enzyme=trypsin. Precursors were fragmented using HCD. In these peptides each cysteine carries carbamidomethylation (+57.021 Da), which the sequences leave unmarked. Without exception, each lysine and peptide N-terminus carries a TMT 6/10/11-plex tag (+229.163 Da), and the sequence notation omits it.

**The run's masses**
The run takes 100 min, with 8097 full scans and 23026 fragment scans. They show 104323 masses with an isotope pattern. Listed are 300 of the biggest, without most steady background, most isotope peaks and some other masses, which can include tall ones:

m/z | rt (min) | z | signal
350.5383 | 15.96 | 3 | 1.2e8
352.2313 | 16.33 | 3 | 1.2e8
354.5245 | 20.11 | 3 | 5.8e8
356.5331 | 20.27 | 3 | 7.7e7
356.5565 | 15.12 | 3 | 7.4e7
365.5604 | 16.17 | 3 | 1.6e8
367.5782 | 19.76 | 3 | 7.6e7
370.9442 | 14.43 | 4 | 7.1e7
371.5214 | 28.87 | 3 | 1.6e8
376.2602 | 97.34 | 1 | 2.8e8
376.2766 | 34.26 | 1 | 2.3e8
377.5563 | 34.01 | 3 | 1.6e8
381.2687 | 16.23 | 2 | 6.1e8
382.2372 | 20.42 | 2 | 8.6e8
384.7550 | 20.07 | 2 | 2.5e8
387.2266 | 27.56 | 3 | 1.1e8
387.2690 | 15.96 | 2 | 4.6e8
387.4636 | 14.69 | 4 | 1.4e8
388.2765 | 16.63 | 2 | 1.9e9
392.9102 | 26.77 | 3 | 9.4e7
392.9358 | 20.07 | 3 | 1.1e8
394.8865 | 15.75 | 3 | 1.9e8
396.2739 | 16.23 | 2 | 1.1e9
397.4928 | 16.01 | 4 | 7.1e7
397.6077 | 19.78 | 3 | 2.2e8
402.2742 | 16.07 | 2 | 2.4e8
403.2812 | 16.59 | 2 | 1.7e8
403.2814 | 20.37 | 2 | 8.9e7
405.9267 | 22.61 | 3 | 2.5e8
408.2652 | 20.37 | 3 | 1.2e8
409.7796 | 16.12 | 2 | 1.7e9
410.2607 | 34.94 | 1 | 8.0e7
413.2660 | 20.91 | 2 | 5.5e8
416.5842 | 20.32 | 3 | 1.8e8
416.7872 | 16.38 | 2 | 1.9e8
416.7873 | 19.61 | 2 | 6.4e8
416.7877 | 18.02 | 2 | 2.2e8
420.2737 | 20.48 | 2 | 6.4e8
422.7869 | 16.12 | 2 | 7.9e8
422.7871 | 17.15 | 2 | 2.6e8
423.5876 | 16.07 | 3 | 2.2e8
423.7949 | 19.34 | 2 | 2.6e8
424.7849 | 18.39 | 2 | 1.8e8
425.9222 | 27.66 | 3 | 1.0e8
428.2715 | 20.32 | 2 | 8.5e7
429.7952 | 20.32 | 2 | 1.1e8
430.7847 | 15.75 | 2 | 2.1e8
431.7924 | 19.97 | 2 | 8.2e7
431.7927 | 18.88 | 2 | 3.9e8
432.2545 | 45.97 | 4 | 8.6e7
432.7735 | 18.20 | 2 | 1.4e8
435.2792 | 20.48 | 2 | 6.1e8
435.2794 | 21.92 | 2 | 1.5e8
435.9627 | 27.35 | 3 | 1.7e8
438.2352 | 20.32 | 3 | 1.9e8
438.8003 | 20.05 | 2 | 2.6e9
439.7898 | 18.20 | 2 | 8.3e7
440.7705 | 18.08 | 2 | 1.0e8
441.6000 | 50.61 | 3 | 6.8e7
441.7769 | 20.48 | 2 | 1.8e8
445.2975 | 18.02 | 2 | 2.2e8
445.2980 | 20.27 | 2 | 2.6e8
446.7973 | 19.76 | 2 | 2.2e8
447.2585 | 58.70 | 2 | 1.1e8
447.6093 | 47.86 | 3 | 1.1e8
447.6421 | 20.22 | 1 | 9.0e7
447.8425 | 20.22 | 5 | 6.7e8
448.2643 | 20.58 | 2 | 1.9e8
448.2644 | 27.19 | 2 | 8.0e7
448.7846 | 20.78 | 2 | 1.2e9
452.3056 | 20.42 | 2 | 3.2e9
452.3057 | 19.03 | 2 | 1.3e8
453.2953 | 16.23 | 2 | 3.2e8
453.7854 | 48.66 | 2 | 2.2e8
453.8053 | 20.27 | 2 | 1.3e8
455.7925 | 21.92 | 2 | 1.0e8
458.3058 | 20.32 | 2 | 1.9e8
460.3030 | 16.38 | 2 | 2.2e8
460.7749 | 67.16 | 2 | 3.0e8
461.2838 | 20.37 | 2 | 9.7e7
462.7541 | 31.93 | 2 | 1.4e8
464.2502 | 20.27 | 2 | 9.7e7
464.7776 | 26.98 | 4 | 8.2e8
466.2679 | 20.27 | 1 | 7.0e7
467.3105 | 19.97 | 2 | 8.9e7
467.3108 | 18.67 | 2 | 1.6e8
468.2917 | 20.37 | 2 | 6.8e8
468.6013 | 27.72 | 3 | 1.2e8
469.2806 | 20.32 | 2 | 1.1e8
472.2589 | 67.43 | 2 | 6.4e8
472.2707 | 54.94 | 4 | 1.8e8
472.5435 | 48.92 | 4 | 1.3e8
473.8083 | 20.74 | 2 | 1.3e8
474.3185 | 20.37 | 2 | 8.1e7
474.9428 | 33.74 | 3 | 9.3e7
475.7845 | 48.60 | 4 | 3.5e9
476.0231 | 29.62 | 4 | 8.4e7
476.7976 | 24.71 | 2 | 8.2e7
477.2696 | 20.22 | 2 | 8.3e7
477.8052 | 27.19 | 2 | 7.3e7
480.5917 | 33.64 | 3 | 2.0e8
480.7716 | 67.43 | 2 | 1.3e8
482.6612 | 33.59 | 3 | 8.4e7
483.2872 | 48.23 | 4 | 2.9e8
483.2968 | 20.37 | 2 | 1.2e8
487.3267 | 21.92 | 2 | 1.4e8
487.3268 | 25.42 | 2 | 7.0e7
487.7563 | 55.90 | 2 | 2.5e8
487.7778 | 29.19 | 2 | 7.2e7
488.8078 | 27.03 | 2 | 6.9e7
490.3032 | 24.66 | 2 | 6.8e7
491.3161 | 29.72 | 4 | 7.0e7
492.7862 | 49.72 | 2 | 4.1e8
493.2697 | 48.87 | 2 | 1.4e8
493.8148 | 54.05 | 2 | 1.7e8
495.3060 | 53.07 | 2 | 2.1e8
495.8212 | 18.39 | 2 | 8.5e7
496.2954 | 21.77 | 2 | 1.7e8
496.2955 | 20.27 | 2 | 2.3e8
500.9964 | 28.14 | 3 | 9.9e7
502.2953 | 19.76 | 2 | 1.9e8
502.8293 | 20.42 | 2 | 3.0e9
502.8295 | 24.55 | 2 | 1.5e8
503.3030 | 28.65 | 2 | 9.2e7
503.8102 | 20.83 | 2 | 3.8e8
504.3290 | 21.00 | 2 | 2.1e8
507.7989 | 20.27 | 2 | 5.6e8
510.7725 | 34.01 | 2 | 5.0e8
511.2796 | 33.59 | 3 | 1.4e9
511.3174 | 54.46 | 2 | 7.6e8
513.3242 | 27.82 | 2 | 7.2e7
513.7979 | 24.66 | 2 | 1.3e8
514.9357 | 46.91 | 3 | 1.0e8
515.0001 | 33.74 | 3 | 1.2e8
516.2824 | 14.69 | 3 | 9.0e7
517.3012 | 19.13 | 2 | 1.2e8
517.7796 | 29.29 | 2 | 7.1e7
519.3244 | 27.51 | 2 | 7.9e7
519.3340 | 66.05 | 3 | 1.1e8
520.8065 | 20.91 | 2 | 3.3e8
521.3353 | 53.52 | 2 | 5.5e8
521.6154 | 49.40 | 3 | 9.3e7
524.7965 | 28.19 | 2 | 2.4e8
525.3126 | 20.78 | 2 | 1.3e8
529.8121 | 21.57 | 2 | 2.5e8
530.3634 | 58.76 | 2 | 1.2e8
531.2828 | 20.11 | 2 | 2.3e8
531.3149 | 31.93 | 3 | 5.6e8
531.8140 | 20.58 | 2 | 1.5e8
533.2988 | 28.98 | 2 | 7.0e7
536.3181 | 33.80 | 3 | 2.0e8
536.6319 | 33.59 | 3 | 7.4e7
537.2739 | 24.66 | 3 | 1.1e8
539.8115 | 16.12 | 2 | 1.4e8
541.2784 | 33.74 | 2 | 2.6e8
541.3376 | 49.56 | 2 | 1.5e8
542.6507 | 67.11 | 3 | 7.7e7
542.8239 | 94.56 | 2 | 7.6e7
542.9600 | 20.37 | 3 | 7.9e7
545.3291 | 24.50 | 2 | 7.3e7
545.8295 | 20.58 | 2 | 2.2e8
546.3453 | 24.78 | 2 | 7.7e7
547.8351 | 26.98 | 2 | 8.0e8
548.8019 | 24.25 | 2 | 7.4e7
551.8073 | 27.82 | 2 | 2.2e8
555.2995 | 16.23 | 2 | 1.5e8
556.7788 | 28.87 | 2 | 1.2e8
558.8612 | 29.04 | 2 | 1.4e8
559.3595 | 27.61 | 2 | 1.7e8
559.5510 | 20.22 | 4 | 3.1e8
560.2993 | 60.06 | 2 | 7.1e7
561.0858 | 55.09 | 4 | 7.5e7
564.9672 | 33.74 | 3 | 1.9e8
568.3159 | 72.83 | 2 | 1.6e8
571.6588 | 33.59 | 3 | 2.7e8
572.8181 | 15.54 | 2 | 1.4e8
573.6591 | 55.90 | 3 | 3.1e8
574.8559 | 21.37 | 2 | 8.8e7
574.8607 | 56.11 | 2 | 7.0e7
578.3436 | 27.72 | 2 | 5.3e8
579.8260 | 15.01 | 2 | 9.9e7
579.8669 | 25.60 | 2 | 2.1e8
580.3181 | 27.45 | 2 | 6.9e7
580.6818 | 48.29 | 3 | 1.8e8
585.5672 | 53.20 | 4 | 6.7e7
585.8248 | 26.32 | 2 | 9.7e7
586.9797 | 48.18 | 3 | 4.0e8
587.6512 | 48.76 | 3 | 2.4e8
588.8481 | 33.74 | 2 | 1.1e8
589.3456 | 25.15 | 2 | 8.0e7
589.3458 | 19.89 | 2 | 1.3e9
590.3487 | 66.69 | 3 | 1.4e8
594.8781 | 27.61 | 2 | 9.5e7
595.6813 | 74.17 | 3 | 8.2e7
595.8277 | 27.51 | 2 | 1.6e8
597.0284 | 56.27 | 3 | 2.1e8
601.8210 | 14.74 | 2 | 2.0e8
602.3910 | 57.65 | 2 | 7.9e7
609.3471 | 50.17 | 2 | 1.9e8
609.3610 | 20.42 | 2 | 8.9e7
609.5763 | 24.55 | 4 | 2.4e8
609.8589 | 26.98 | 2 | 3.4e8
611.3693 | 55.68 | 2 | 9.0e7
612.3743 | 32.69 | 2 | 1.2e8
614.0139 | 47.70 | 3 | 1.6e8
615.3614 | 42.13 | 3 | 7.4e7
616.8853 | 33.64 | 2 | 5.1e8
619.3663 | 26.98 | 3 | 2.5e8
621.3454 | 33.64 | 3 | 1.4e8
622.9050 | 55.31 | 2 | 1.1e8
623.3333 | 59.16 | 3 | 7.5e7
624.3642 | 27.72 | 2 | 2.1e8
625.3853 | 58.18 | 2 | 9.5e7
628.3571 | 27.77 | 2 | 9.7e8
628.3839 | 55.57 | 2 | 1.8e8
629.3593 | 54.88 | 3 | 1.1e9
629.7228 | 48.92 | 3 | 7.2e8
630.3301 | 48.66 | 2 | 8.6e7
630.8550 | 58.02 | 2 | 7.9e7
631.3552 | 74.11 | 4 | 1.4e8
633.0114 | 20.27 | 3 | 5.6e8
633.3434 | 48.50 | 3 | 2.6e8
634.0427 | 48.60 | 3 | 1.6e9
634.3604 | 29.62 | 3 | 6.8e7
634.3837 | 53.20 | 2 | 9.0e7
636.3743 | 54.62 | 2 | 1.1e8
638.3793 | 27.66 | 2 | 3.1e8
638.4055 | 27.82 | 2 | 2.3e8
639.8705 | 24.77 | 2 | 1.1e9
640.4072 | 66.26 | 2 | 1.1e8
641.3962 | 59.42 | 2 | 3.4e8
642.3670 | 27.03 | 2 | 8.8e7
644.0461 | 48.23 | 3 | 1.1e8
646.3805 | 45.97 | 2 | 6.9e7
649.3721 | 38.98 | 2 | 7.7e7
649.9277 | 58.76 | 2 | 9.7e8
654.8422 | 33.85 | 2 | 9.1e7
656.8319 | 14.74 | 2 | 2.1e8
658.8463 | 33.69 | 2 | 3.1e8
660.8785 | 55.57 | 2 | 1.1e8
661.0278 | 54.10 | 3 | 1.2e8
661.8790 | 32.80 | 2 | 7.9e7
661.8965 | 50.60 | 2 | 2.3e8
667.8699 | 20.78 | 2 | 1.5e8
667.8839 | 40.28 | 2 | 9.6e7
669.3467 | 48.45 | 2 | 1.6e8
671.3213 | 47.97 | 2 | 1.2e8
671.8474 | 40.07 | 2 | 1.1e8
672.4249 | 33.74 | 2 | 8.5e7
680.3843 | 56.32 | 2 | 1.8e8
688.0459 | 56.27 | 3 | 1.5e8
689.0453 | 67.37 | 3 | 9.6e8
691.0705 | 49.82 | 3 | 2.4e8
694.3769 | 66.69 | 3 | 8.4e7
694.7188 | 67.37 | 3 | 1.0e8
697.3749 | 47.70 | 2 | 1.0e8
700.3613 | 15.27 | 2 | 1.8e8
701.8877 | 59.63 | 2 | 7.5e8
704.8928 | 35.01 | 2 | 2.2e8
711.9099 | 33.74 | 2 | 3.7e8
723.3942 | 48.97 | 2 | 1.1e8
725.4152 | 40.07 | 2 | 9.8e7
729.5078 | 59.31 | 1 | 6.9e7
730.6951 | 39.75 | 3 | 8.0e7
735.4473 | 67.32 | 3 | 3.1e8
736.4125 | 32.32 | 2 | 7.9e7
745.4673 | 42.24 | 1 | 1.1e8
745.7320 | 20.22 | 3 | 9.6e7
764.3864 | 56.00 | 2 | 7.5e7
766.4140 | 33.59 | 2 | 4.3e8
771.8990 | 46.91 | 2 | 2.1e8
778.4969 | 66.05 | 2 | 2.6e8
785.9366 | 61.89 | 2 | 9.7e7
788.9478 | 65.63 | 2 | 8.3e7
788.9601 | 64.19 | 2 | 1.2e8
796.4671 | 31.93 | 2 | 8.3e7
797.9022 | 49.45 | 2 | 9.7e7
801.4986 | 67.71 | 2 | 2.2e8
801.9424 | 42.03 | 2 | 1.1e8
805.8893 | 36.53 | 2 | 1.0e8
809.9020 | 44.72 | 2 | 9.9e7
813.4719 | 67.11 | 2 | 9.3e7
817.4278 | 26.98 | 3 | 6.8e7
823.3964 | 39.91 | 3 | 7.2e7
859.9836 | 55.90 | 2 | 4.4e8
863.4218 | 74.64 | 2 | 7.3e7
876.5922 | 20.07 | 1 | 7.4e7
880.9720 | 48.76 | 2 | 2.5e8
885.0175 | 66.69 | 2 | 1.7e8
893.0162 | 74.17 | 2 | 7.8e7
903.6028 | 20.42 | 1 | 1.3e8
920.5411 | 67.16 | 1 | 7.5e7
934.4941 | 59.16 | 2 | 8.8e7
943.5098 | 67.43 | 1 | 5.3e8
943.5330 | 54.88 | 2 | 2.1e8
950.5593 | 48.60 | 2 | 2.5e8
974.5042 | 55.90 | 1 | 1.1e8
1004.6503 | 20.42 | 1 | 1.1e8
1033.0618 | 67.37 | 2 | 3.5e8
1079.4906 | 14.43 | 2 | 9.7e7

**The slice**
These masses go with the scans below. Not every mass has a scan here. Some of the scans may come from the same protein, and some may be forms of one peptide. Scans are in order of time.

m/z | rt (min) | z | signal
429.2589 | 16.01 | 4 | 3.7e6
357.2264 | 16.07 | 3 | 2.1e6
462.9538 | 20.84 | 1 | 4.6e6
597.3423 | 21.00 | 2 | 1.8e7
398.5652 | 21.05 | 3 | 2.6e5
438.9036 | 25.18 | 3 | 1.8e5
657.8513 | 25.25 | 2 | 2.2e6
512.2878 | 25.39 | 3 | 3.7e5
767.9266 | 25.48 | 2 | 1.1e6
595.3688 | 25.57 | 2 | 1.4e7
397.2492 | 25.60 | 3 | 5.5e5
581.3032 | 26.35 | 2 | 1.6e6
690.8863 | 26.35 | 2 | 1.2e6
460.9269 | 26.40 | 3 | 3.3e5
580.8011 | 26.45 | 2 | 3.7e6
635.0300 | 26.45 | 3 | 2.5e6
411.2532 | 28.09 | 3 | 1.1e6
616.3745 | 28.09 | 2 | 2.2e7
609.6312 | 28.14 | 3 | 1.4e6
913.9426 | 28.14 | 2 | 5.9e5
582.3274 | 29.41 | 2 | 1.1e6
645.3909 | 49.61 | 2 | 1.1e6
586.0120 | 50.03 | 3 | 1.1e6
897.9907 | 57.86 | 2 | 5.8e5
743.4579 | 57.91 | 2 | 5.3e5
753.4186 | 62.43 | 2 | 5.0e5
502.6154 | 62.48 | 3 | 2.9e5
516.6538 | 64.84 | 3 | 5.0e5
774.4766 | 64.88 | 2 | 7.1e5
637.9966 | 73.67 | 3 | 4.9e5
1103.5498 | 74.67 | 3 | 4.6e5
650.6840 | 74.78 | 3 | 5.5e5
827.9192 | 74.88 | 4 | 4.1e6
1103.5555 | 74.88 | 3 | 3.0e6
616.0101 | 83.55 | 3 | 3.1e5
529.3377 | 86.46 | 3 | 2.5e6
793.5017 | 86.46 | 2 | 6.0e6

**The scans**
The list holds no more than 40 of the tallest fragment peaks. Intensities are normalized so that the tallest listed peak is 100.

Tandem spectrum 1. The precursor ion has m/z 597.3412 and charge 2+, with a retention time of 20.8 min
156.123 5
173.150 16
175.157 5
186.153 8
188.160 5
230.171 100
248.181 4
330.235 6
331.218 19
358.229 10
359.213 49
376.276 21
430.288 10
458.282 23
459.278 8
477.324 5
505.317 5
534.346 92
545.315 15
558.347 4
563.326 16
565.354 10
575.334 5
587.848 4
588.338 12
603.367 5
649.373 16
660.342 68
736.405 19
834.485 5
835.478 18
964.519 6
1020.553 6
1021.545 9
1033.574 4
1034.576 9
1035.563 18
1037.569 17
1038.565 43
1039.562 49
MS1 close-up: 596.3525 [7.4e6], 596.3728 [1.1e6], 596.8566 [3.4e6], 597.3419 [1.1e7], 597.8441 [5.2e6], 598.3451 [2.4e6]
Peaks accounted for: 376.276 (y1), 477.324 (y2), 534.346 (y3), 649.373 (y4), 736.405 (y5), 835.478 (y6), 359.213 (b1), 458.282 (b2), 545.315 (b3), 660.342 (b4), 331.218 (a1), 430.288 (a2), 588.338 (prec-H2O++), 230.171 (cleaved tag)
Candidate peptides:
  EVSN(+0.98)GTK (0.99)

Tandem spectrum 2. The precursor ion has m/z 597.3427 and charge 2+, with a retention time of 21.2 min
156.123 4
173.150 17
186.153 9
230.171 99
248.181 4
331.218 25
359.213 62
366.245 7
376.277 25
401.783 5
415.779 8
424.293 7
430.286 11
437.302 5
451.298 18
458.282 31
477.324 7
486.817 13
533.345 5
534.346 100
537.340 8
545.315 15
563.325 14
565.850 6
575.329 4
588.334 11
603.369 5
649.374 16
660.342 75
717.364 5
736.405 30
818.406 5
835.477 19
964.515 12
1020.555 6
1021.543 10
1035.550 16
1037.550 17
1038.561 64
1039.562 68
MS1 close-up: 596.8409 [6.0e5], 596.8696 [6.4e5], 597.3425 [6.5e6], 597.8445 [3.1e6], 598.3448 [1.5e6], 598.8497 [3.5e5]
The same precursor as scan 1 and at about the same time. The peaks in common include that scan's b3, b4, y1, y2, y3, y4, y5 and y6.
Peaks accounted for: 376.277 (y1), 477.324 (y2), 534.346 (y3), 649.374 (y4), 736.405 (y5), 835.477 (y6), 359.213 (b1), 458.282 (b2), 545.315 (b3), 660.342 (b4), 717.364 (b5), 818.406 (b6), 331.218 (a1), 430.286 (a2), 588.334 (prec-H2O++), 230.171 (cleaved tag)
Candidate peptides:
  EVSN(+0.98)GTK (0.99)

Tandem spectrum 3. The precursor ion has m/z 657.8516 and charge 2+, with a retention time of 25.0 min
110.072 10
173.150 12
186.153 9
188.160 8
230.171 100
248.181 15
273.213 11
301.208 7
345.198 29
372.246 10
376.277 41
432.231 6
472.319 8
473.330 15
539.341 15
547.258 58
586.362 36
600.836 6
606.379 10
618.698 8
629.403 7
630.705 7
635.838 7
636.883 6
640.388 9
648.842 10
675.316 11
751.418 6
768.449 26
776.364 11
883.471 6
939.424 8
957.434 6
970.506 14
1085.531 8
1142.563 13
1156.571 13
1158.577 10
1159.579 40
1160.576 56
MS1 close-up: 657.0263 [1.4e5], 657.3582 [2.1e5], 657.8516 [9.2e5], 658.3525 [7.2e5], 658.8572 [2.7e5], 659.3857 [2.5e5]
Peaks accounted for: 376.277 (y1), 539.341 (y2), 640.388 (y3), 768.449 (y4), 883.471 (y5), 970.506 (y6), 345.198 (b1), 432.231 (b2), 547.258 (b3), 675.316 (b4), 776.364 (b5), 939.424 (b6), 751.418 (y4-NH3), 648.842 (prec-H2O++), 230.171 (cleaved tag)
Candidate peptides:
  DSDQTYK (0.99)

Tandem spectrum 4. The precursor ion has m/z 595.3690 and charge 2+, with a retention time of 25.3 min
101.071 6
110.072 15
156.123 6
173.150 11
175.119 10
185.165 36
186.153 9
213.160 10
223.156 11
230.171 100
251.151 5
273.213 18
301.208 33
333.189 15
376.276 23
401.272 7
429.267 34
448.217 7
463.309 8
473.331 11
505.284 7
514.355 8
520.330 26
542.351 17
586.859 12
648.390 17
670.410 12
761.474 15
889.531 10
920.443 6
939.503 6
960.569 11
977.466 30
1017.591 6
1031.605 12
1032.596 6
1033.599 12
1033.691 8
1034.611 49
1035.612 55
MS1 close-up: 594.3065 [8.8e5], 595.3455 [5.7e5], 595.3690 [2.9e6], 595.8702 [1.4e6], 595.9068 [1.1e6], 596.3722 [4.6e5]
Peaks accounted for: 376.276 (y1), 463.309 (y2), 520.330 (y3), 648.390 (y4), 761.474 (y5), 889.531 (y6), 301.208 (b1), 429.267 (b2), 542.351 (b3), 670.410 (b4), 273.213 (a1), 401.272 (a2), 514.355 (a3), 586.859 (prec-NH3++), 101.071 (immonium Q), 230.171 (cleaved tag)
Candidate peptides:
  AQLQGSK (0.99)

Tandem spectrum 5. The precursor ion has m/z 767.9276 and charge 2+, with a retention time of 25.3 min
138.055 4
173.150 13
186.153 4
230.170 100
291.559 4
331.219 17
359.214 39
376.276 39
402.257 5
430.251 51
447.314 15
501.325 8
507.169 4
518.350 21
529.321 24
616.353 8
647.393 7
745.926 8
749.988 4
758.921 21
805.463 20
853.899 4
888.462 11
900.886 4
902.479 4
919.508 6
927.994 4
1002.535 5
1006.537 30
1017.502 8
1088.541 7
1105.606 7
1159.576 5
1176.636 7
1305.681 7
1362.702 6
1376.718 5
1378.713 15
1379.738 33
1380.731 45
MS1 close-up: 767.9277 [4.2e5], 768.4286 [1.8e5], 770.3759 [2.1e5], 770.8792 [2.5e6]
Peaks accounted for: 376.276 (y1), 447.314 (y2), 518.350 (y3), 647.393 (y4), 805.463 (y6), 919.508 (y7), 1006.537 (y8), 1105.606 (y9), 1176.636 (y10), 359.214 (b1), 430.251 (b2), 529.321 (b3), 616.353 (b4), 888.462 (b7), 1017.502 (b8), 1088.541 (b9), 1159.576 (b10), 902.479 (y7-NH3), 331.219 (a1), 402.257 (a2), 501.325 (a3), 758.921 (prec-H2O++), 230.170 (cleaved tag)
Candidate peptides:
  EAVSNGTEAAK (0.99)

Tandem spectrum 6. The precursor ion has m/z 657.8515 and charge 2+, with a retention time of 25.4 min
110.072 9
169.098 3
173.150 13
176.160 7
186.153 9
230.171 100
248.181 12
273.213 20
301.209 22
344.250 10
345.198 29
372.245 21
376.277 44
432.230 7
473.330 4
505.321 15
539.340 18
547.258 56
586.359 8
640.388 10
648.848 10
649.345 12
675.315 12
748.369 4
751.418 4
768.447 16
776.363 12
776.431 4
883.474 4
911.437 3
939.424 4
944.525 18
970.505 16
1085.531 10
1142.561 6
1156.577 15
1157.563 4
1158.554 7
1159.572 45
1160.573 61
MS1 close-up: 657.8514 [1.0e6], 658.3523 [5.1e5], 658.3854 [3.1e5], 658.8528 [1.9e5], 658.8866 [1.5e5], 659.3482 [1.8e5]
Same precursor as scan 3 and at about the same time. Recurring here: scan 3's b5, b6, y1, y2, y3, y4, y5 and y6.
Peaks accounted for: 376.277 (y1), 539.340 (y2), 640.388 (y3), 768.447 (y4), 883.474 (y5), 970.505 (y6), 345.198 (b1), 432.230 (b2), 547.258 (b3), 675.315 (b4), 776.363 (b5), 939.424 (b6), 751.418 (y4-NH3), 748.369 (a5), 911.437 (a6), 648.848 (prec-H2O++), 649.345 (prec-NH3++), 230.171 (cleaved tag)
Candidate peptides:
  DSDQTYK (0.99)

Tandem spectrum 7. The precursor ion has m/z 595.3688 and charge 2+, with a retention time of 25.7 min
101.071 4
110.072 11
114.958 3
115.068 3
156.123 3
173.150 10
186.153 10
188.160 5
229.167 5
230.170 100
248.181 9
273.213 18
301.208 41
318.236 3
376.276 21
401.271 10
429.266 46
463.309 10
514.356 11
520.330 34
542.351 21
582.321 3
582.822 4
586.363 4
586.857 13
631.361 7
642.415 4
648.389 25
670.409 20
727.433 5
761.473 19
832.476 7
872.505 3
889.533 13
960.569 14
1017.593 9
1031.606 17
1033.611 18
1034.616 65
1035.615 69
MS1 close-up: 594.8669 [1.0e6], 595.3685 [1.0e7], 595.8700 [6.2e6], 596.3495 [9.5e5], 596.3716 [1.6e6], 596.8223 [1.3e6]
Same precursor as scan 4 and at about the same time. The peaks in common include scan 4's b3, b4, y1, y2, y3, y4, y5 and y6.
Peaks accounted for: 376.276 (y1), 463.309 (y2), 520.330 (y3), 648.389 (y4), 761.473 (y5), 889.533 (y6), 301.208 (b1), 429.266 (b2), 542.351 (b3), 670.409 (b4), 727.433 (b5), 631.361 (y4-NH3), 872.505 (y6-NH3), 273.213 (a1), 401.271 (a2), 514.356 (a3), 642.415 (a4), 586.363 (prec-H2O++), 586.857 (prec-NH3++), 101.071 (immonium Q), 230.170 (cleaved tag)
Candidate peptides:
  AQLQGSK (0.99)

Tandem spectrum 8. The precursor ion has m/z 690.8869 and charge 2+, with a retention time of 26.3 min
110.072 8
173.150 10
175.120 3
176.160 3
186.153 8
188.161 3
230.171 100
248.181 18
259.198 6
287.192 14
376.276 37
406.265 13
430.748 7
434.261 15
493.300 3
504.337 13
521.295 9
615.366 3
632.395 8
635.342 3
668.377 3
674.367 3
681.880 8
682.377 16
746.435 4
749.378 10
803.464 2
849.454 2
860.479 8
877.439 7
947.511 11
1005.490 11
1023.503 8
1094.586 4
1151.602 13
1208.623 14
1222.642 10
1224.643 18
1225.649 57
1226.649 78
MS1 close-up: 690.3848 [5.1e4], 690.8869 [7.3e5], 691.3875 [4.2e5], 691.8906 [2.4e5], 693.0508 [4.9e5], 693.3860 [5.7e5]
Peaks accounted for: 376.276 (y1), 504.337 (y2), 632.395 (y3), 746.435 (y4), 803.464 (y5), 860.479 (y6), 430.748 (y6++), 947.511 (y7), 1094.586 (y8), 287.192 (b1), 434.261 (b2), 521.295 (b3), 635.342 (b5), 749.378 (b6), 877.439 (b7), 1005.490 (b8), 615.366 (y3-NH3), 259.198 (a1), 406.265 (a2), 493.300 (a3), 681.880 (prec-H2O++), 682.377 (prec-NH3++), 230.171 (cleaved tag)
Candidate peptides:
  GFSGGNQQK (0.99)

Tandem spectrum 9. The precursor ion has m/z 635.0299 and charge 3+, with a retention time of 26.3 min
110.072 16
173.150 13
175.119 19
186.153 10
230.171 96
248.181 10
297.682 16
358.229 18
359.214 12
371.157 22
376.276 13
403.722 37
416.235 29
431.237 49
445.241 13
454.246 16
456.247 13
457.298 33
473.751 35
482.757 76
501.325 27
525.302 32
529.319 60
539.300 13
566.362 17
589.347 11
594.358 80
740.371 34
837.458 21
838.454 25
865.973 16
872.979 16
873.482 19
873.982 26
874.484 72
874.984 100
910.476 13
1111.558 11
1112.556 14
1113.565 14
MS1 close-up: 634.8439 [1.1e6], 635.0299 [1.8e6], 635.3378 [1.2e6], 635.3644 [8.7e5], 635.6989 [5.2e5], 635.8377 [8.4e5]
Peaks accounted for: 376.276 (y1), 589.347 (y6++), 230.171 (cleaved tag)
Candidate peptides:
  PAQAEGEKEEK (0.55)

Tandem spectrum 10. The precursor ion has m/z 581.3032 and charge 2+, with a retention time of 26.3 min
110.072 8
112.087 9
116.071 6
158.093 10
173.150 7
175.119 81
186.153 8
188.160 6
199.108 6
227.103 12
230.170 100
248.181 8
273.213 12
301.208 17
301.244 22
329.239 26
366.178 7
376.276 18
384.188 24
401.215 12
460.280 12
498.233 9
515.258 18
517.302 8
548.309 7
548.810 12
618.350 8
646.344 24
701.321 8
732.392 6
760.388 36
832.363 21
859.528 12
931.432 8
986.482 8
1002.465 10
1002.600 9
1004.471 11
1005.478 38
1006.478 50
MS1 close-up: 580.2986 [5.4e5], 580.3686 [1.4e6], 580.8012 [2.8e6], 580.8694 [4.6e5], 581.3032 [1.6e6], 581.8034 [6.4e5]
Peaks accounted for: 175.119 (y1), 401.215 (y3), 515.258 (y4), 701.321 (y6), 832.363 (y7), 329.239 (b1), 460.280 (b2), 517.302 (b3), 646.344 (b4), 760.388 (b5), 986.482 (b7), 158.093 (y1-NH3), 384.188 (y3-NH3), 498.233 (y4-NH3), 301.244 (a1), 618.350 (a4), 732.392 (a5), 199.108 (internal PE-CO), 227.103 (internal PE), 112.087 (immonium R-NH3), 230.170 (cleaved tag)
Candidate peptides:
  VMGENPER at M+1 (0.99)

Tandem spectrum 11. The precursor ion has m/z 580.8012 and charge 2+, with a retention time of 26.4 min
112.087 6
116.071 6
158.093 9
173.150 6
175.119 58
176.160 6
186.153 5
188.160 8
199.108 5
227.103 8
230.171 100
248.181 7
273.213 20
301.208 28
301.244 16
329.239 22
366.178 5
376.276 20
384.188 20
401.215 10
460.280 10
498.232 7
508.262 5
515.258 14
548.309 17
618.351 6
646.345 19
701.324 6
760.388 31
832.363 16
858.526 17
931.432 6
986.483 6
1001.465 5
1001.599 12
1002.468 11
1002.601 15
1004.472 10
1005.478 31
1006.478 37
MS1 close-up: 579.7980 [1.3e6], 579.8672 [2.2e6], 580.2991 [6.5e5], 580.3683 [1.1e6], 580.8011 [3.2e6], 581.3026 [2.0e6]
Peaks accounted for: 175.119 (y1), 401.215 (y3), 515.258 (y4), 701.324 (y6), 832.363 (y7), 329.239 (b1), 460.280 (b2), 646.345 (b4), 760.388 (b5), 986.483 (b7), 158.093 (y1-NH3), 384.188 (y3-NH3), 498.232 (y4-NH3), 301.244 (a1), 618.351 (a4), 112.087 (immonium R-NH3), 230.171 (cleaved tag)
Candidate peptides:
  VMGENPER (0.99)

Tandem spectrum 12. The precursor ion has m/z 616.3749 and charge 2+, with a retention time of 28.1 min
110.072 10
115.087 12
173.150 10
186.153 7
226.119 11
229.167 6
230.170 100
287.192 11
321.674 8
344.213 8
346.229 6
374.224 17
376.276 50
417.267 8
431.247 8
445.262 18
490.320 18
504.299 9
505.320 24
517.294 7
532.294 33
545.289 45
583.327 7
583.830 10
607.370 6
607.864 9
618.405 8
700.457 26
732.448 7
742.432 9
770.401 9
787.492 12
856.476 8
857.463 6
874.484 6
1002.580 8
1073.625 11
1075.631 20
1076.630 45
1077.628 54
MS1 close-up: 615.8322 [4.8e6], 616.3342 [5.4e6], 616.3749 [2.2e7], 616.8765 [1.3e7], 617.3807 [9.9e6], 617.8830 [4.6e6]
Peaks accounted for: 376.276 (y1), 490.320 (y2), 700.457 (y4), 787.492 (y5), 287.192 (b1), 374.224 (b2), 445.262 (b3), 532.294 (b4), 742.432 (b6), 856.476 (b7), 346.229 (a2), 417.267 (a3), 504.299 (a4), 607.370 (prec-H2O++), 607.864 (prec-NH3++), 230.170 (cleaved tag)
Candidate peptides:
  GSASPINK (0.99)
Probably mixed in: NSNPQTNENLEK, charge 3, m/z 616.00; its peaks: 431.247 (b2), 505.320 (y2), 545.289 (b3), 618.405 (y3), 732.448 (y4), 770.401 (b5)

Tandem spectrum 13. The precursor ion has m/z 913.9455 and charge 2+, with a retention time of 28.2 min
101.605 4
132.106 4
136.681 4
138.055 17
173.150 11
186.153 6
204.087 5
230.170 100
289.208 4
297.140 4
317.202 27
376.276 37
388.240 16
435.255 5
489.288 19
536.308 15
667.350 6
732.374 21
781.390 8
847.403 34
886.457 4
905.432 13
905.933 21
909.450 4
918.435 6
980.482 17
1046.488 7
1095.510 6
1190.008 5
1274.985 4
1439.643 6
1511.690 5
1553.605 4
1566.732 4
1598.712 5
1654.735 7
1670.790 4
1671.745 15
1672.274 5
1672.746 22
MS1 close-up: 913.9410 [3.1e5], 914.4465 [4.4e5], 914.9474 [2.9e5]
Peaks accounted for: 376.276 (y1), 536.308 (y2), 667.350 (y3), 781.390 (y4), 909.450 (y5), 980.482 (y6), 1095.510 (y7), 1439.643 (y10), 317.202 (b1), 388.240 (b2), 489.288 (b3), 732.374 (b5), 847.403 (b6), 918.435 (b7), 1046.488 (b8), 289.208 (a1), 905.432 (prec-NH3++), 230.170 (cleaved tag), 905.933 (prec-NH3++ isotope)
Candidate peptides:
  SATQDDAQNMCK (0.99)

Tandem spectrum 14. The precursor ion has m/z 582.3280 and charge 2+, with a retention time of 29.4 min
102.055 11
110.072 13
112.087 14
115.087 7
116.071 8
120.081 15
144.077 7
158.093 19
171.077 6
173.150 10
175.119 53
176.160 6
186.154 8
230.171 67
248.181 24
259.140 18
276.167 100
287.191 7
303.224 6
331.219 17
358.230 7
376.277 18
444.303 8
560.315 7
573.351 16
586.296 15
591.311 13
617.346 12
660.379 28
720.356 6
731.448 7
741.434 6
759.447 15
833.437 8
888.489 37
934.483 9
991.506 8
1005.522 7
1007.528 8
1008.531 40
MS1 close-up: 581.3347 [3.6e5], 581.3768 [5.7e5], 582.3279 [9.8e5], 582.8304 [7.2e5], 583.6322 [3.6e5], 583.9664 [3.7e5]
Peaks accounted for: 175.119 (y1), 276.167 (y2), 591.311 (y5), 720.356 (y6), 833.437 (y7), 331.219 (b1), 444.303 (b2), 573.351 (b3), 660.379 (b4), 759.447 (b5), 888.489 (b6), 158.093 (y1-NH3), 259.140 (y2-NH3), 741.434 (b5-H2O), 303.224 (a1), 731.448 (a5), 102.055 (immonium E), 112.087 (immonium R-NH3), 230.171 (cleaved tag)
Candidate peptides:
  TIESVETR (0.99)

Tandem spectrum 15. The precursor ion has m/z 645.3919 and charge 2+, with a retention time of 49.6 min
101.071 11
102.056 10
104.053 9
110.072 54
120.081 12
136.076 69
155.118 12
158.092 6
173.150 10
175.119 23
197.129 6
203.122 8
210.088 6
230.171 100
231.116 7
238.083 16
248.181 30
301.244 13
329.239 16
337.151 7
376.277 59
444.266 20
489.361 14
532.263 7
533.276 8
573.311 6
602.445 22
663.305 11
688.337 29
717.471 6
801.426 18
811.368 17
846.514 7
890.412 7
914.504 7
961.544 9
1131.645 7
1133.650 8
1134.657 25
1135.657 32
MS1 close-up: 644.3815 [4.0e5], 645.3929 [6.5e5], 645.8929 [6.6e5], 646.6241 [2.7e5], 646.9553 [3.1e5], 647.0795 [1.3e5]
Peaks accounted for: 376.277 (y1), 489.361 (y2), 602.445 (y3), 717.471 (y4), 846.514 (y5), 961.544 (y6), 329.239 (b1), 444.266 (b2), 573.311 (b3), 688.337 (b4), 801.426 (b5), 914.504 (b6), 301.244 (a1), 102.056 (immonium E), 230.171 (cleaved tag)
Candidate peptides:
  VDEDIIK (0.99)

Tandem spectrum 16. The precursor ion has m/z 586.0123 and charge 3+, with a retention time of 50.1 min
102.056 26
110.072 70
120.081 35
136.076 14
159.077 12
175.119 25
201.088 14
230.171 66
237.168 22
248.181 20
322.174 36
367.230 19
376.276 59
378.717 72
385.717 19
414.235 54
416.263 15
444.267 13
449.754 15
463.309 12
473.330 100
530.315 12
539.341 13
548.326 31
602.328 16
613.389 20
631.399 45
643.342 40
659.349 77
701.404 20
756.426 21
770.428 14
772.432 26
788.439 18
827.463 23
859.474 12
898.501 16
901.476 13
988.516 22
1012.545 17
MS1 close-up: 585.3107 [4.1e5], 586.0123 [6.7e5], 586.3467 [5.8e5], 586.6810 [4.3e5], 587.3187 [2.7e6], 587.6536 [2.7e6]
Peaks accounted for: 376.276 (y1), 473.330 (y2), 237.168 (y2++), 631.399 (y4), 367.230 (b1), 643.342 (b3), 322.174 (b3++), 756.426 (b4), 378.717 (b4++), 827.463 (b5), 414.235 (b5++), 898.501 (b6), 449.754 (b6++), 1012.545 (b7), 613.389 (y4-H2O), 159.077 (internal GT), 102.056 (immonium E), 110.072 (immonium H), 120.081 (immonium F), 230.171 (cleaved tag)
Candidate peptides:
  HFELAANIGTPK (0.99)

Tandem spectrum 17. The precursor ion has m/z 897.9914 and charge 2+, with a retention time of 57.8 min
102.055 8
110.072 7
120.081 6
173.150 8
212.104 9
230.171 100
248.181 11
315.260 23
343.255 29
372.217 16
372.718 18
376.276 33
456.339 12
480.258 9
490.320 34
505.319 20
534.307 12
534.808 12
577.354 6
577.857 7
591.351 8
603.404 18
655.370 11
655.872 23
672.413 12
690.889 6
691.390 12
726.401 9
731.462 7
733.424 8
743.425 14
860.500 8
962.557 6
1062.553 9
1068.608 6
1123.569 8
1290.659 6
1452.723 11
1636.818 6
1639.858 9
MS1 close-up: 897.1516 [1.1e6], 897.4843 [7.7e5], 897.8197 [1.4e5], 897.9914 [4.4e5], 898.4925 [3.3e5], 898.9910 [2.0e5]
Peaks accounted for: 376.276 (y1), 505.319 (y2), 733.424 (y4), 1123.569 (y8), 1452.723 (y11), 343.255 (b1), 456.339 (b2), 672.413 (b4), 860.500 (b6), 1062.553 (b8), 1290.659 (b10), 315.260 (a1), 102.055 (immonium E), 230.171 (cleaved tag)
Candidate peptides:
  ILTDSTSDLDEK (0.99)

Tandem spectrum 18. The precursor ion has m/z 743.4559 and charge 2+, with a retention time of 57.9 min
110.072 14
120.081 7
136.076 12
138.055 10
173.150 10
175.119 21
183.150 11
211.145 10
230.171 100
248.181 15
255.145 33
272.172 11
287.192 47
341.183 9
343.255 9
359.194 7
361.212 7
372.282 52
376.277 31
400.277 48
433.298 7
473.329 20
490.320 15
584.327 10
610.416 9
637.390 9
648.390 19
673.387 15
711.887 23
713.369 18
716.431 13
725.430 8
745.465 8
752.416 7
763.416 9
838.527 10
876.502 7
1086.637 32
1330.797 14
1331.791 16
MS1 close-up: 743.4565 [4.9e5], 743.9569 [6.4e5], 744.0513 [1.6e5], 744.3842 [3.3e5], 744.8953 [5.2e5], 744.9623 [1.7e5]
Peaks accounted for: 376.277 (y1), 490.320 (y2), 648.390 (y4), 763.416 (y5), 876.502 (y6), 1086.637 (y8), 287.192 (b1), 400.277 (b2), 610.416 (b4), 838.527 (b6), 372.282 (a2), 230.171 (cleaved tag)
Candidate peptides:
  GIPIIDASNK (0.99)

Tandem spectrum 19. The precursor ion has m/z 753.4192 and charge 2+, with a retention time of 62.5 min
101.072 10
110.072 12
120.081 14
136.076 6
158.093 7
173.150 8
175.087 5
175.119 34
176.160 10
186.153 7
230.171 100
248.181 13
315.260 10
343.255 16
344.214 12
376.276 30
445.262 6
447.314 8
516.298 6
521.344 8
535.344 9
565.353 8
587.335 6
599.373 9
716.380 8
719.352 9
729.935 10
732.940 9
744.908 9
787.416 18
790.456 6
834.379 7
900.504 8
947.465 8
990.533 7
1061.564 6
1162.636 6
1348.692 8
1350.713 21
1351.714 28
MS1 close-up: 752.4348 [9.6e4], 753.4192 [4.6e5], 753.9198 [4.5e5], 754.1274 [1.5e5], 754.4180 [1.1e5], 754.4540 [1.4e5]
Peaks accounted for: 175.119 (y1), 790.456 (y7), 990.533 (y9), 344.214 (b1), 445.262 (b2), 516.298 (b3), 587.335 (b4), 716.380 (b5), 787.416 (b6), 900.504 (b7), 158.093 (y1-NH3), 744.908 (prec-NH3++), 120.081 (immonium F), 230.171 (cleaved tag)
Candidate peptides:
  NTAAEAIVNFAR (0.99)

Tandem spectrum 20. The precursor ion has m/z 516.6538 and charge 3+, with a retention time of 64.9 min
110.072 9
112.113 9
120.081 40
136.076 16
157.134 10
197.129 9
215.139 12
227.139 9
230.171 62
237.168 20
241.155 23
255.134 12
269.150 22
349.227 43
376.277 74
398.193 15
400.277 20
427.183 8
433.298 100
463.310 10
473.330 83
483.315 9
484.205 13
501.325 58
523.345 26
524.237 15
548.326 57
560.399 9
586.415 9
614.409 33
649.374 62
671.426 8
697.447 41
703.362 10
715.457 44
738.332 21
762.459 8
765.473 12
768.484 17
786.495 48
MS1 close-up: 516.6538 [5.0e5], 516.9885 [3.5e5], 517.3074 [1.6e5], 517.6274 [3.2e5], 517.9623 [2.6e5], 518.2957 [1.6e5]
Peaks accounted for: 376.277 (y1), 433.298 (y2), 548.326 (y3), 649.374 (y4), 762.459 (y5), 400.277 (b2), 501.325 (b3), 614.409 (b4), 715.457 (b5), 786.495 (b6), 483.315 (b3-H2O), 697.447 (b5-H2O), 768.484 (b6-H2O), 473.330 (a3), 586.415 (a4), 197.129 (internal LT-H2O), 215.139 (internal LT), 230.171 (cleaved tag)
Candidate peptides:
  GLTITAITDGK (0.99)

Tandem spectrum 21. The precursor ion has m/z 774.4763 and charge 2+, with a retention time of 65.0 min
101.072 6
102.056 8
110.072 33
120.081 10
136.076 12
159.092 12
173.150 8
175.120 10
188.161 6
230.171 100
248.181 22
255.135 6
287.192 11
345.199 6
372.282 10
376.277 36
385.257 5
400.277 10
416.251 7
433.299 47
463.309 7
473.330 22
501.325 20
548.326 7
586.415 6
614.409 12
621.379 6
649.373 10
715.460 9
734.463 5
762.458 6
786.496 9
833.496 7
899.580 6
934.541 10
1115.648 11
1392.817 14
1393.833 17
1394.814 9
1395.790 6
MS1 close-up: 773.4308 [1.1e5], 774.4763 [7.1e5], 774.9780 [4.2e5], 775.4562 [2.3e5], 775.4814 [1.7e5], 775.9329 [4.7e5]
Same neutral mass as scan 20, in a different charge state and at about the same time. Shared peaks include that scan's b4, b5, b6, y1, y2, y3, y4 and y5.
Peaks accounted for: 376.277 (y1), 433.299 (y2), 548.326 (y3), 649.373 (y4), 762.458 (y5), 833.496 (y6), 934.541 (y7), 287.192 (b1), 400.277 (b2), 501.325 (b3), 614.409 (b4), 715.460 (b5), 786.496 (b6), 899.580 (b7), 1115.648 (b9), 372.282 (a2), 473.330 (a3), 586.415 (a4), 230.171 (cleaved tag)
Candidate peptides:
  GLTITAITDGK (0.99)

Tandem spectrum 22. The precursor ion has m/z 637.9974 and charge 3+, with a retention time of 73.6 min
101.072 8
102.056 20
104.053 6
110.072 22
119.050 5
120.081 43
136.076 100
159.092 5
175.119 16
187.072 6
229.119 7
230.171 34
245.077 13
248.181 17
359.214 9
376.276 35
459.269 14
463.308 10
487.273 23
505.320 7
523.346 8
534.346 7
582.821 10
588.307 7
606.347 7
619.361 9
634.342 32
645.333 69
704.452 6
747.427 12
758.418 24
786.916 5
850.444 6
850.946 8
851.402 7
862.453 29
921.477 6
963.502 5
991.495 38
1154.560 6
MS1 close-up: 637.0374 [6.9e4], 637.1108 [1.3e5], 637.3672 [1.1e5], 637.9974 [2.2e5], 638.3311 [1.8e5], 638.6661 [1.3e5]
Peaks accounted for: 175.119 (y1), 459.269 (y4), 588.307 (y5), 645.333 (y6), 758.418 (y7), 921.477 (y8), 359.214 (b1), 487.273 (b2), 634.342 (b3), 747.427 (b4), 862.453 (b5), 991.495 (b6), 1154.560 (b7), 606.347 (a3), 963.502 (a6), 187.072 (internal GE), 229.119 (internal ID), 245.077 (internal DE), 101.072 (immonium Q), 102.056 (immonium E), 120.081 (immonium F), 136.076 (immonium Y), 230.171 (cleaved tag)
Candidate peptides:
  EQFIDEYIGEANVR (0.99)

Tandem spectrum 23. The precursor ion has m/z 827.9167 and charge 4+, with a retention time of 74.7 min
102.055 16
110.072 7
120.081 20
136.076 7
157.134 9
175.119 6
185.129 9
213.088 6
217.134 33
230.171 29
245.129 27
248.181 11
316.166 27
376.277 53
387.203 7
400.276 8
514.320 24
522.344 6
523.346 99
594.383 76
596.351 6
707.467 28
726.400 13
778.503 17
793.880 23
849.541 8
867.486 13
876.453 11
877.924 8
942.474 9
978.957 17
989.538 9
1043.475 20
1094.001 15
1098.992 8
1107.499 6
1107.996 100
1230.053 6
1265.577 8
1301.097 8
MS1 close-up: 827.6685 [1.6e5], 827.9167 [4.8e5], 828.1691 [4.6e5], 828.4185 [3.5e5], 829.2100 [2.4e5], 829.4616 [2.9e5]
Peaks accounted for: 376.277 (y1), 523.346 (y2), 594.383 (y3), 707.467 (y4), 778.503 (y5), 849.541 (y6), 400.276 (b2), 514.320 (b3), 726.400 (b5), 942.474 (b7), 793.880 (b12++), 877.924 (b14++), 978.957 (b16++), 1043.475 (b17++), 1107.996 (b18++), 1230.053 (b20++), 1265.577 (b21++), 1301.097 (b22++), 1098.992 (b18-H2O++), 157.134 (internal AL-CO), 185.129 (internal AL), 213.088 (internal PD), 217.134 (internal PF-CO), 245.129 (internal PF), 316.166 (internal PFA), 387.203 (internal PFAA), 102.055 (immonium E), 120.081 (immonium F), 230.171 (cleaved tag)
Candidate peptides:
  GINPDTDEEETRPASDEEPFAALAFK at M+1 (0.99)

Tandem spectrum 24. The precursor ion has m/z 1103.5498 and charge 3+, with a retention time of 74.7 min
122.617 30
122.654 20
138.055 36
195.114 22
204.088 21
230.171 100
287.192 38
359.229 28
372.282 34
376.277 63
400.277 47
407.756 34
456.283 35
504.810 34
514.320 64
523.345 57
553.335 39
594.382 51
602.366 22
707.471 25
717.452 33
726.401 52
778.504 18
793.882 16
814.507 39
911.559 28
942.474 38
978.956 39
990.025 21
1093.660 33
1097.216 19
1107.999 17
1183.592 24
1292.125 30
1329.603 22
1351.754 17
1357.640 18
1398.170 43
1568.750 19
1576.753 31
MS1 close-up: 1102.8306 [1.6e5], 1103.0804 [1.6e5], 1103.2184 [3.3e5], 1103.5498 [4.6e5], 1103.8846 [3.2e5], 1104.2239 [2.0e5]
Peaks accounted for: 376.277 (y1), 523.345 (y2), 594.382 (y3), 707.471 (y4), 778.504 (y5), 1093.660 (y8), 1351.754 (y10), 990.025 (y16++), 1183.592 (y19++), 287.192 (b1), 400.277 (b2), 514.320 (b3), 726.401 (b5), 942.474 (b7), 1329.603 (b10), 793.882 (b12++), 978.956 (b16++), 1107.999 (b18++), 1357.640 (b23++), 1568.750 (b12-H2O), 372.282 (a2), 1097.216 (prec-H2O+++), 230.171 (cleaved tag)
Candidate peptides:
  GINPDTDEEETRPASDEEPFAALAFK at M+1 (0.99)

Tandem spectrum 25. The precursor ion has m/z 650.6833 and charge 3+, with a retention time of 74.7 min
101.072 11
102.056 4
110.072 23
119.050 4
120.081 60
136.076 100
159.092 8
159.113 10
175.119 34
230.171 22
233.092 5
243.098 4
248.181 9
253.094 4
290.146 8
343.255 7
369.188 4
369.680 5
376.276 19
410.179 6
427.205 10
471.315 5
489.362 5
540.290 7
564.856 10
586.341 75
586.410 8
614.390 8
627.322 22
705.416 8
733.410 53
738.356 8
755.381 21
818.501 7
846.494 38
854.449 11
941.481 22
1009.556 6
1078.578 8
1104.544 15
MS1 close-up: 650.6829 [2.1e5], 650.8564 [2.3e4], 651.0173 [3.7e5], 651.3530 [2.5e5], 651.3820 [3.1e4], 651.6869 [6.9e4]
Peaks accounted for: 175.119 (y1), 290.146 (y2), 427.205 (y3), 540.290 (y4), 627.322 (y5), 755.381 (y6), 854.449 (y7), 941.481 (y8), 1104.544 (y9), 343.255 (b1), 471.315 (b3), 586.341 (b4), 733.410 (b5), 846.494 (b6), 1009.556 (b7), 410.179 (y3-NH3), 738.356 (y6-NH3), 369.188 (y6-H2O++), 369.680 (y6-NH3++), 1078.578 (b8-H2O), 705.416 (a5), 818.501 (a6), 253.094 (internal HD), 101.072 (immonium Q), 110.072 (immonium H), 120.081 (immonium F), 136.076 (immonium Y), 230.171 (cleaved tag)
Candidate peptides:
  IGADFLYSVQSLHDR (0.99)

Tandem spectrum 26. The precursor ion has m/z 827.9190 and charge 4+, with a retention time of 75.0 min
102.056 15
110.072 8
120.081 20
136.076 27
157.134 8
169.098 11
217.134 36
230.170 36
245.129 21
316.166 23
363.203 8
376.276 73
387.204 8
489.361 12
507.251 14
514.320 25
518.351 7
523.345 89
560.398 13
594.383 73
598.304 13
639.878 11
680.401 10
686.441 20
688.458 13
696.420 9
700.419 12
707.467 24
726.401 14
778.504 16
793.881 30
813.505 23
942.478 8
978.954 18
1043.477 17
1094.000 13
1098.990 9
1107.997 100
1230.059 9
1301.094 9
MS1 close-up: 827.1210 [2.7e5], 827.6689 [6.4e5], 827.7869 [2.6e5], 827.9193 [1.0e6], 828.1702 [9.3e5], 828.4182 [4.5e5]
Peaks accounted for: 376.276 (y1), 523.345 (y2), 594.383 (y3), 707.467 (y4), 778.504 (y5), 514.320 (b3), 726.401 (b5), 942.478 (b7), 793.881 (b12++), 978.954 (b16++), 1043.477 (b17++), 1107.997 (b18++), 1230.059 (b20++), 1301.094 (b22++), 1098.990 (b18-H2O++), 169.098 (internal PA), 217.134 (internal PF-CO), 245.129 (internal PF), 316.166 (internal PFA), 387.204 (internal PFAA), 102.056 (immonium E), 120.081 (immonium F), 230.170 (cleaved tag)
Candidate peptides:
  GINPDTDEEETRPASDEEPFAALAFK at M+1 (0.99)

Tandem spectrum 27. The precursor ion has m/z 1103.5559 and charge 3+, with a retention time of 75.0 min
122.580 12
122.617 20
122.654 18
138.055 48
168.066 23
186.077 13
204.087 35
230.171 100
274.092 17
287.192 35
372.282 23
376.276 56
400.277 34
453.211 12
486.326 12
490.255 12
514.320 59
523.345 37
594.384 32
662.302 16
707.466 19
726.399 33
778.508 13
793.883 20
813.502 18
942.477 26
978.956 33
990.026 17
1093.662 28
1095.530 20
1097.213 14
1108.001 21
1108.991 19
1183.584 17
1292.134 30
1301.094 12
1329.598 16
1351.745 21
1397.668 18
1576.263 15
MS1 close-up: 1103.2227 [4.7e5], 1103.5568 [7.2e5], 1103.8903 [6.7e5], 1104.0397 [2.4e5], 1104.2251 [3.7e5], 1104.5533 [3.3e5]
Peaks accounted for: 376.276 (y1), 523.345 (y2), 594.384 (y3), 707.466 (y4), 778.508 (y5), 1093.662 (y8), 1351.745 (y10), 990.026 (y16++), 1183.584 (y19++), 1397.668 (y23++), 287.192 (b1), 400.277 (b2), 514.320 (b3), 726.399 (b5), 942.477 (b7), 1329.598 (b10), 793.883 (b12++), 978.956 (b16++), 1108.001 (b18++), 1301.094 (b22++), 372.282 (a2), 486.326 (a3), 1097.213 (prec-H2O+++), 230.171 (cleaved tag)
Candidate peptides:
  GINPDTDEEETRPASDEEPFAALAFK at M+1 (0.99)

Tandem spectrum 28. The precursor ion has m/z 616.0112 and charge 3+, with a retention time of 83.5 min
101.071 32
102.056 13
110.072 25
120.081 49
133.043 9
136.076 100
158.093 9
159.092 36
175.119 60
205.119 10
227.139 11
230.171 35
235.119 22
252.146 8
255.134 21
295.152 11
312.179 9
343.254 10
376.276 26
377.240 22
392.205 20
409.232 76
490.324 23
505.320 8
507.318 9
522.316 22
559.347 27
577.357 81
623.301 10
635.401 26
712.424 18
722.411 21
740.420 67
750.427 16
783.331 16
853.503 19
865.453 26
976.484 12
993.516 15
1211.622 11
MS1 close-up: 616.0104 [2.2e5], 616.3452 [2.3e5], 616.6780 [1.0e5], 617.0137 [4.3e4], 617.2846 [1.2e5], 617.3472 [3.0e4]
Peaks accounted for: 175.119 (y1), 312.179 (y2), 409.232 (y3), 205.119 (y3++), 522.316 (y4), 635.401 (y5), 750.427 (y6), 865.453 (y7), 993.516 (y8), 377.240 (b1), 490.324 (b2), 577.357 (b3), 740.420 (b4), 853.503 (b5), 1211.622 (b8), 158.093 (y1-NH3), 295.152 (y2-NH3), 392.205 (y3-NH3), 976.484 (y8-NH3), 559.347 (b3-H2O), 722.411 (b4-H2O), 712.424 (a4), 235.119 (internal PH), 101.071 (immonium Q), 110.072 (immonium H), 120.081 (immonium F), 136.076 (immonium Y), 230.171 (cleaved tag)
Candidate peptides:
  FLSYLQDDLLPHR (0.99)

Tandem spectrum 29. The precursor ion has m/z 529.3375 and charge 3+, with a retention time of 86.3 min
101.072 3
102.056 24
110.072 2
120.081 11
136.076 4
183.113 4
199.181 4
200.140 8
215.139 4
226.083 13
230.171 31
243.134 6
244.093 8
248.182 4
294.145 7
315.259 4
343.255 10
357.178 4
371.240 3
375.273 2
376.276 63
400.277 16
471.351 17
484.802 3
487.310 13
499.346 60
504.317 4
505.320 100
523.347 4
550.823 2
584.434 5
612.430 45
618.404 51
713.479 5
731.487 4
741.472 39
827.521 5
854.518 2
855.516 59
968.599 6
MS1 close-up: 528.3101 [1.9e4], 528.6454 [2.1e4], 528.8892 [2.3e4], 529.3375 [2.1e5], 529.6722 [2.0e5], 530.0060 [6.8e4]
Peaks accounted for: 376.276 (y1), 505.320 (y2), 618.404 (y3), 731.487 (y4), 343.255 (b1), 400.277 (b2), 499.346 (b3), 612.430 (b4), 741.472 (b5), 855.516 (b6), 968.599 (b7), 487.310 (y2-H2O), 713.479 (y4-H2O), 827.521 (y5-H2O), 315.259 (a1), 471.351 (a3), 584.434 (a4), 215.139 (internal IE-CO), 226.083 (internal EN-H2O), 243.134 (internal IE), 244.093 (internal EN), 357.178 (internal IEN), 102.056 (immonium E), 230.171 (cleaved tag)
Candidate peptides:
  IGVIENLLEK (0.99)

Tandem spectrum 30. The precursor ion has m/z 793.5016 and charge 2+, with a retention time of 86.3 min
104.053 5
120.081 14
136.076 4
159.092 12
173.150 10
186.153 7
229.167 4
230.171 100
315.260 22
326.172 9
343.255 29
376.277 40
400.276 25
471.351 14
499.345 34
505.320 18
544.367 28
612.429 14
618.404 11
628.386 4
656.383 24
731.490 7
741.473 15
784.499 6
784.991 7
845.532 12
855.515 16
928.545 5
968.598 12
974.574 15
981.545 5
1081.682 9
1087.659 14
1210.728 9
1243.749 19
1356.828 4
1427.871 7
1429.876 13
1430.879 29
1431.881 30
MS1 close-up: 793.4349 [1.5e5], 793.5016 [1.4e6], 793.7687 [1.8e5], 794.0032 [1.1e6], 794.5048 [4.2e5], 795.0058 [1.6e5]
Same neutral mass as scan 29, at another charge and at about the same time. The peaks in common include scan 29's b4, b5, b6, b7, y1, y2, y3 and y4.
Peaks accounted for: 376.277 (y1), 505.320 (y2), 618.404 (y3), 731.490 (y4), 845.532 (y5), 974.574 (y6), 1087.659 (y7), 1243.749 (y9), 343.255 (b1), 400.276 (b2), 499.345 (b3), 612.429 (b4), 741.473 (b5), 855.515 (b6), 968.598 (b7), 1081.682 (b8), 1210.728 (b9), 315.260 (a1), 471.351 (a3), 784.499 (prec-H2O++), 784.991 (prec-NH3++), 230.171 (cleaved tag)
Candidate peptides:
  IGVIENLLEK (0.99)

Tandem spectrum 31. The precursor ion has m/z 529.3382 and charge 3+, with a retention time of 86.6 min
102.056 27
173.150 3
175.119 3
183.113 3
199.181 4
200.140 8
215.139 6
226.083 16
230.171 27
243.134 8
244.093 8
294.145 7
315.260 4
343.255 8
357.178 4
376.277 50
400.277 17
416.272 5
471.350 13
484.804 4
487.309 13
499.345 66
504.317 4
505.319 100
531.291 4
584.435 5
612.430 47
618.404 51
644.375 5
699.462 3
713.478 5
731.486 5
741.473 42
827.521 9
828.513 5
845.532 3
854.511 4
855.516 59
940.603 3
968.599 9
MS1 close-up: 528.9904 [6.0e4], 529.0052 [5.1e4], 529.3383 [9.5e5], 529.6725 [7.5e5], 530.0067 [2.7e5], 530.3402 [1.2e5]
Same precursor as scan 29 and at about the same time. The peaks in common include that scan's b4, b5, b6, b7, y1, y2, y3 and y4.
Peaks accounted for: 376.277 (y1), 505.319 (y2), 618.404 (y3), 731.486 (y4), 845.532 (y5), 343.255 (b1), 400.277 (b2), 499.345 (b3), 612.430 (b4), 741.473 (b5), 855.516 (b6), 968.599 (b7), 487.309 (y2-H2O), 713.478 (y4-H2O), 827.521 (y5-H2O), 828.513 (y5-NH3), 315.260 (a1), 471.350 (a3), 584.435 (a4), 940.603 (a7), 215.139 (internal IE-CO), 226.083 (internal EN-H2O), 243.134 (internal IE), 244.093 (internal EN), 357.178 (internal IEN), 102.056 (immonium E), 230.171 (cleaved tag)
Candidate peptides:
  IGVIENLLEK (0.99)

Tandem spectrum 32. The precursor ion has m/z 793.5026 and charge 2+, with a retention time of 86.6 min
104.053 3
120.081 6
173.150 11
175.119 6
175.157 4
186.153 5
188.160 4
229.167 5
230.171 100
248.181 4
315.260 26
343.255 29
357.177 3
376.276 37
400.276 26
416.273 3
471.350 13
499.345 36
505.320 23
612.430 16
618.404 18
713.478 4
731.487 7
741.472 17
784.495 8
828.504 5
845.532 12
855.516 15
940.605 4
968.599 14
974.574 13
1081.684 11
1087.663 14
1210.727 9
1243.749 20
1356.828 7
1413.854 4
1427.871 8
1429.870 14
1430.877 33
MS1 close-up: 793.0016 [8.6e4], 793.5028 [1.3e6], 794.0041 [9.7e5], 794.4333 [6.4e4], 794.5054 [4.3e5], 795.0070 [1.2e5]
The same neutral mass as scan 29, in a different charge state and at about the same time. The peaks in common include that scan's b4, b5, b6, b7, y1, y2, y3 and y4.
Peaks accounted for: 376.276 (y1), 505.320 (y2), 618.404 (y3), 731.487 (y4), 845.532 (y5), 974.574 (y6), 1087.663 (y7), 1243.749 (y9), 343.255 (b1), 400.276 (b2), 499.345 (b3), 612.430 (b4), 741.472 (b5), 855.516 (b6), 968.599 (b7), 1081.684 (b8), 1210.727 (b9), 713.478 (y4-H2O), 828.504 (y5-NH3), 315.260 (a1), 471.350 (a3), 940.605 (a7), 784.495 (prec-H2O++), 357.177 (internal IEN), 230.171 (cleaved tag)
Candidate peptides:
  IGVIENLLEK (0.99)

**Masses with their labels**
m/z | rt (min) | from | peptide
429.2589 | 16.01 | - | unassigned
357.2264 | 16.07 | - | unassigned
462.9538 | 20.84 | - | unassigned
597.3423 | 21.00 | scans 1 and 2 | EVSN(+0.98)GTK
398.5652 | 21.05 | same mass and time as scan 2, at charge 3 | EVSN(+0.98)GTK
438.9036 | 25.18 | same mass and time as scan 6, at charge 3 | DSDQTYK
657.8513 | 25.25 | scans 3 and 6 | DSDQTYK
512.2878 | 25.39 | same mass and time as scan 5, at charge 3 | EAVSNGTEAAK
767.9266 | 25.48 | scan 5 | EAVSNGTEAAK
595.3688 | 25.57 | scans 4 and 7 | AQLQGSK
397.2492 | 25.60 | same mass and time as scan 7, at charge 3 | AQLQGSK
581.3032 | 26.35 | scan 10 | VMGENPER at M+1
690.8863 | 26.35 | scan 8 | GFSGGNQQK
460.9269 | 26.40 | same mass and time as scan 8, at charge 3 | GFSGGNQQK
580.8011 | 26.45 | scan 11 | VMGENPER
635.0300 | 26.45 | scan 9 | PAQAEGEKEEK (uncertain)
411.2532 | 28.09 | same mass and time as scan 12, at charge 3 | GSASPINK
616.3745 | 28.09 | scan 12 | GSASPINK
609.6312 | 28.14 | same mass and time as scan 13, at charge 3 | SATQDDAQNMCK
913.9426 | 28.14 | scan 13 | SATQDDAQNMCK
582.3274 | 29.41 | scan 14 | TIESVETR
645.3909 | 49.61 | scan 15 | VDEDIIK
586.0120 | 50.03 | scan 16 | HFELAANIGTPK
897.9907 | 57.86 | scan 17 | ILTDSTSDLDEK
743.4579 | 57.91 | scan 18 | GIPIIDASNK
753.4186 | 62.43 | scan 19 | NTAAEAIVNFAR
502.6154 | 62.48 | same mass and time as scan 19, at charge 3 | NTAAEAIVNFAR
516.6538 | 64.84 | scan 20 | GLTITAITDGK
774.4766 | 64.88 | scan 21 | GLTITAITDGK
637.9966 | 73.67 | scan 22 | EQFIDEYIGEANVR
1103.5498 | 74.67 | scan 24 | GINPDTDEEETRPASDEEPFAALAFK at M+1
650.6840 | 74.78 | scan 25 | IGADFLYSVQSLHDR
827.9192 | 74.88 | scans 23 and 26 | GINPDTDEEETRPASDEEPFAALAFK at M+1
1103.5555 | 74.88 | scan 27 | GINPDTDEEETRPASDEEPFAALAFK at M+1
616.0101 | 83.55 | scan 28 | FLSYLQDDLLPHR
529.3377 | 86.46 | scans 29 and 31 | IGVIENLLEK
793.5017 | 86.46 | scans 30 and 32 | IGVIENLLEK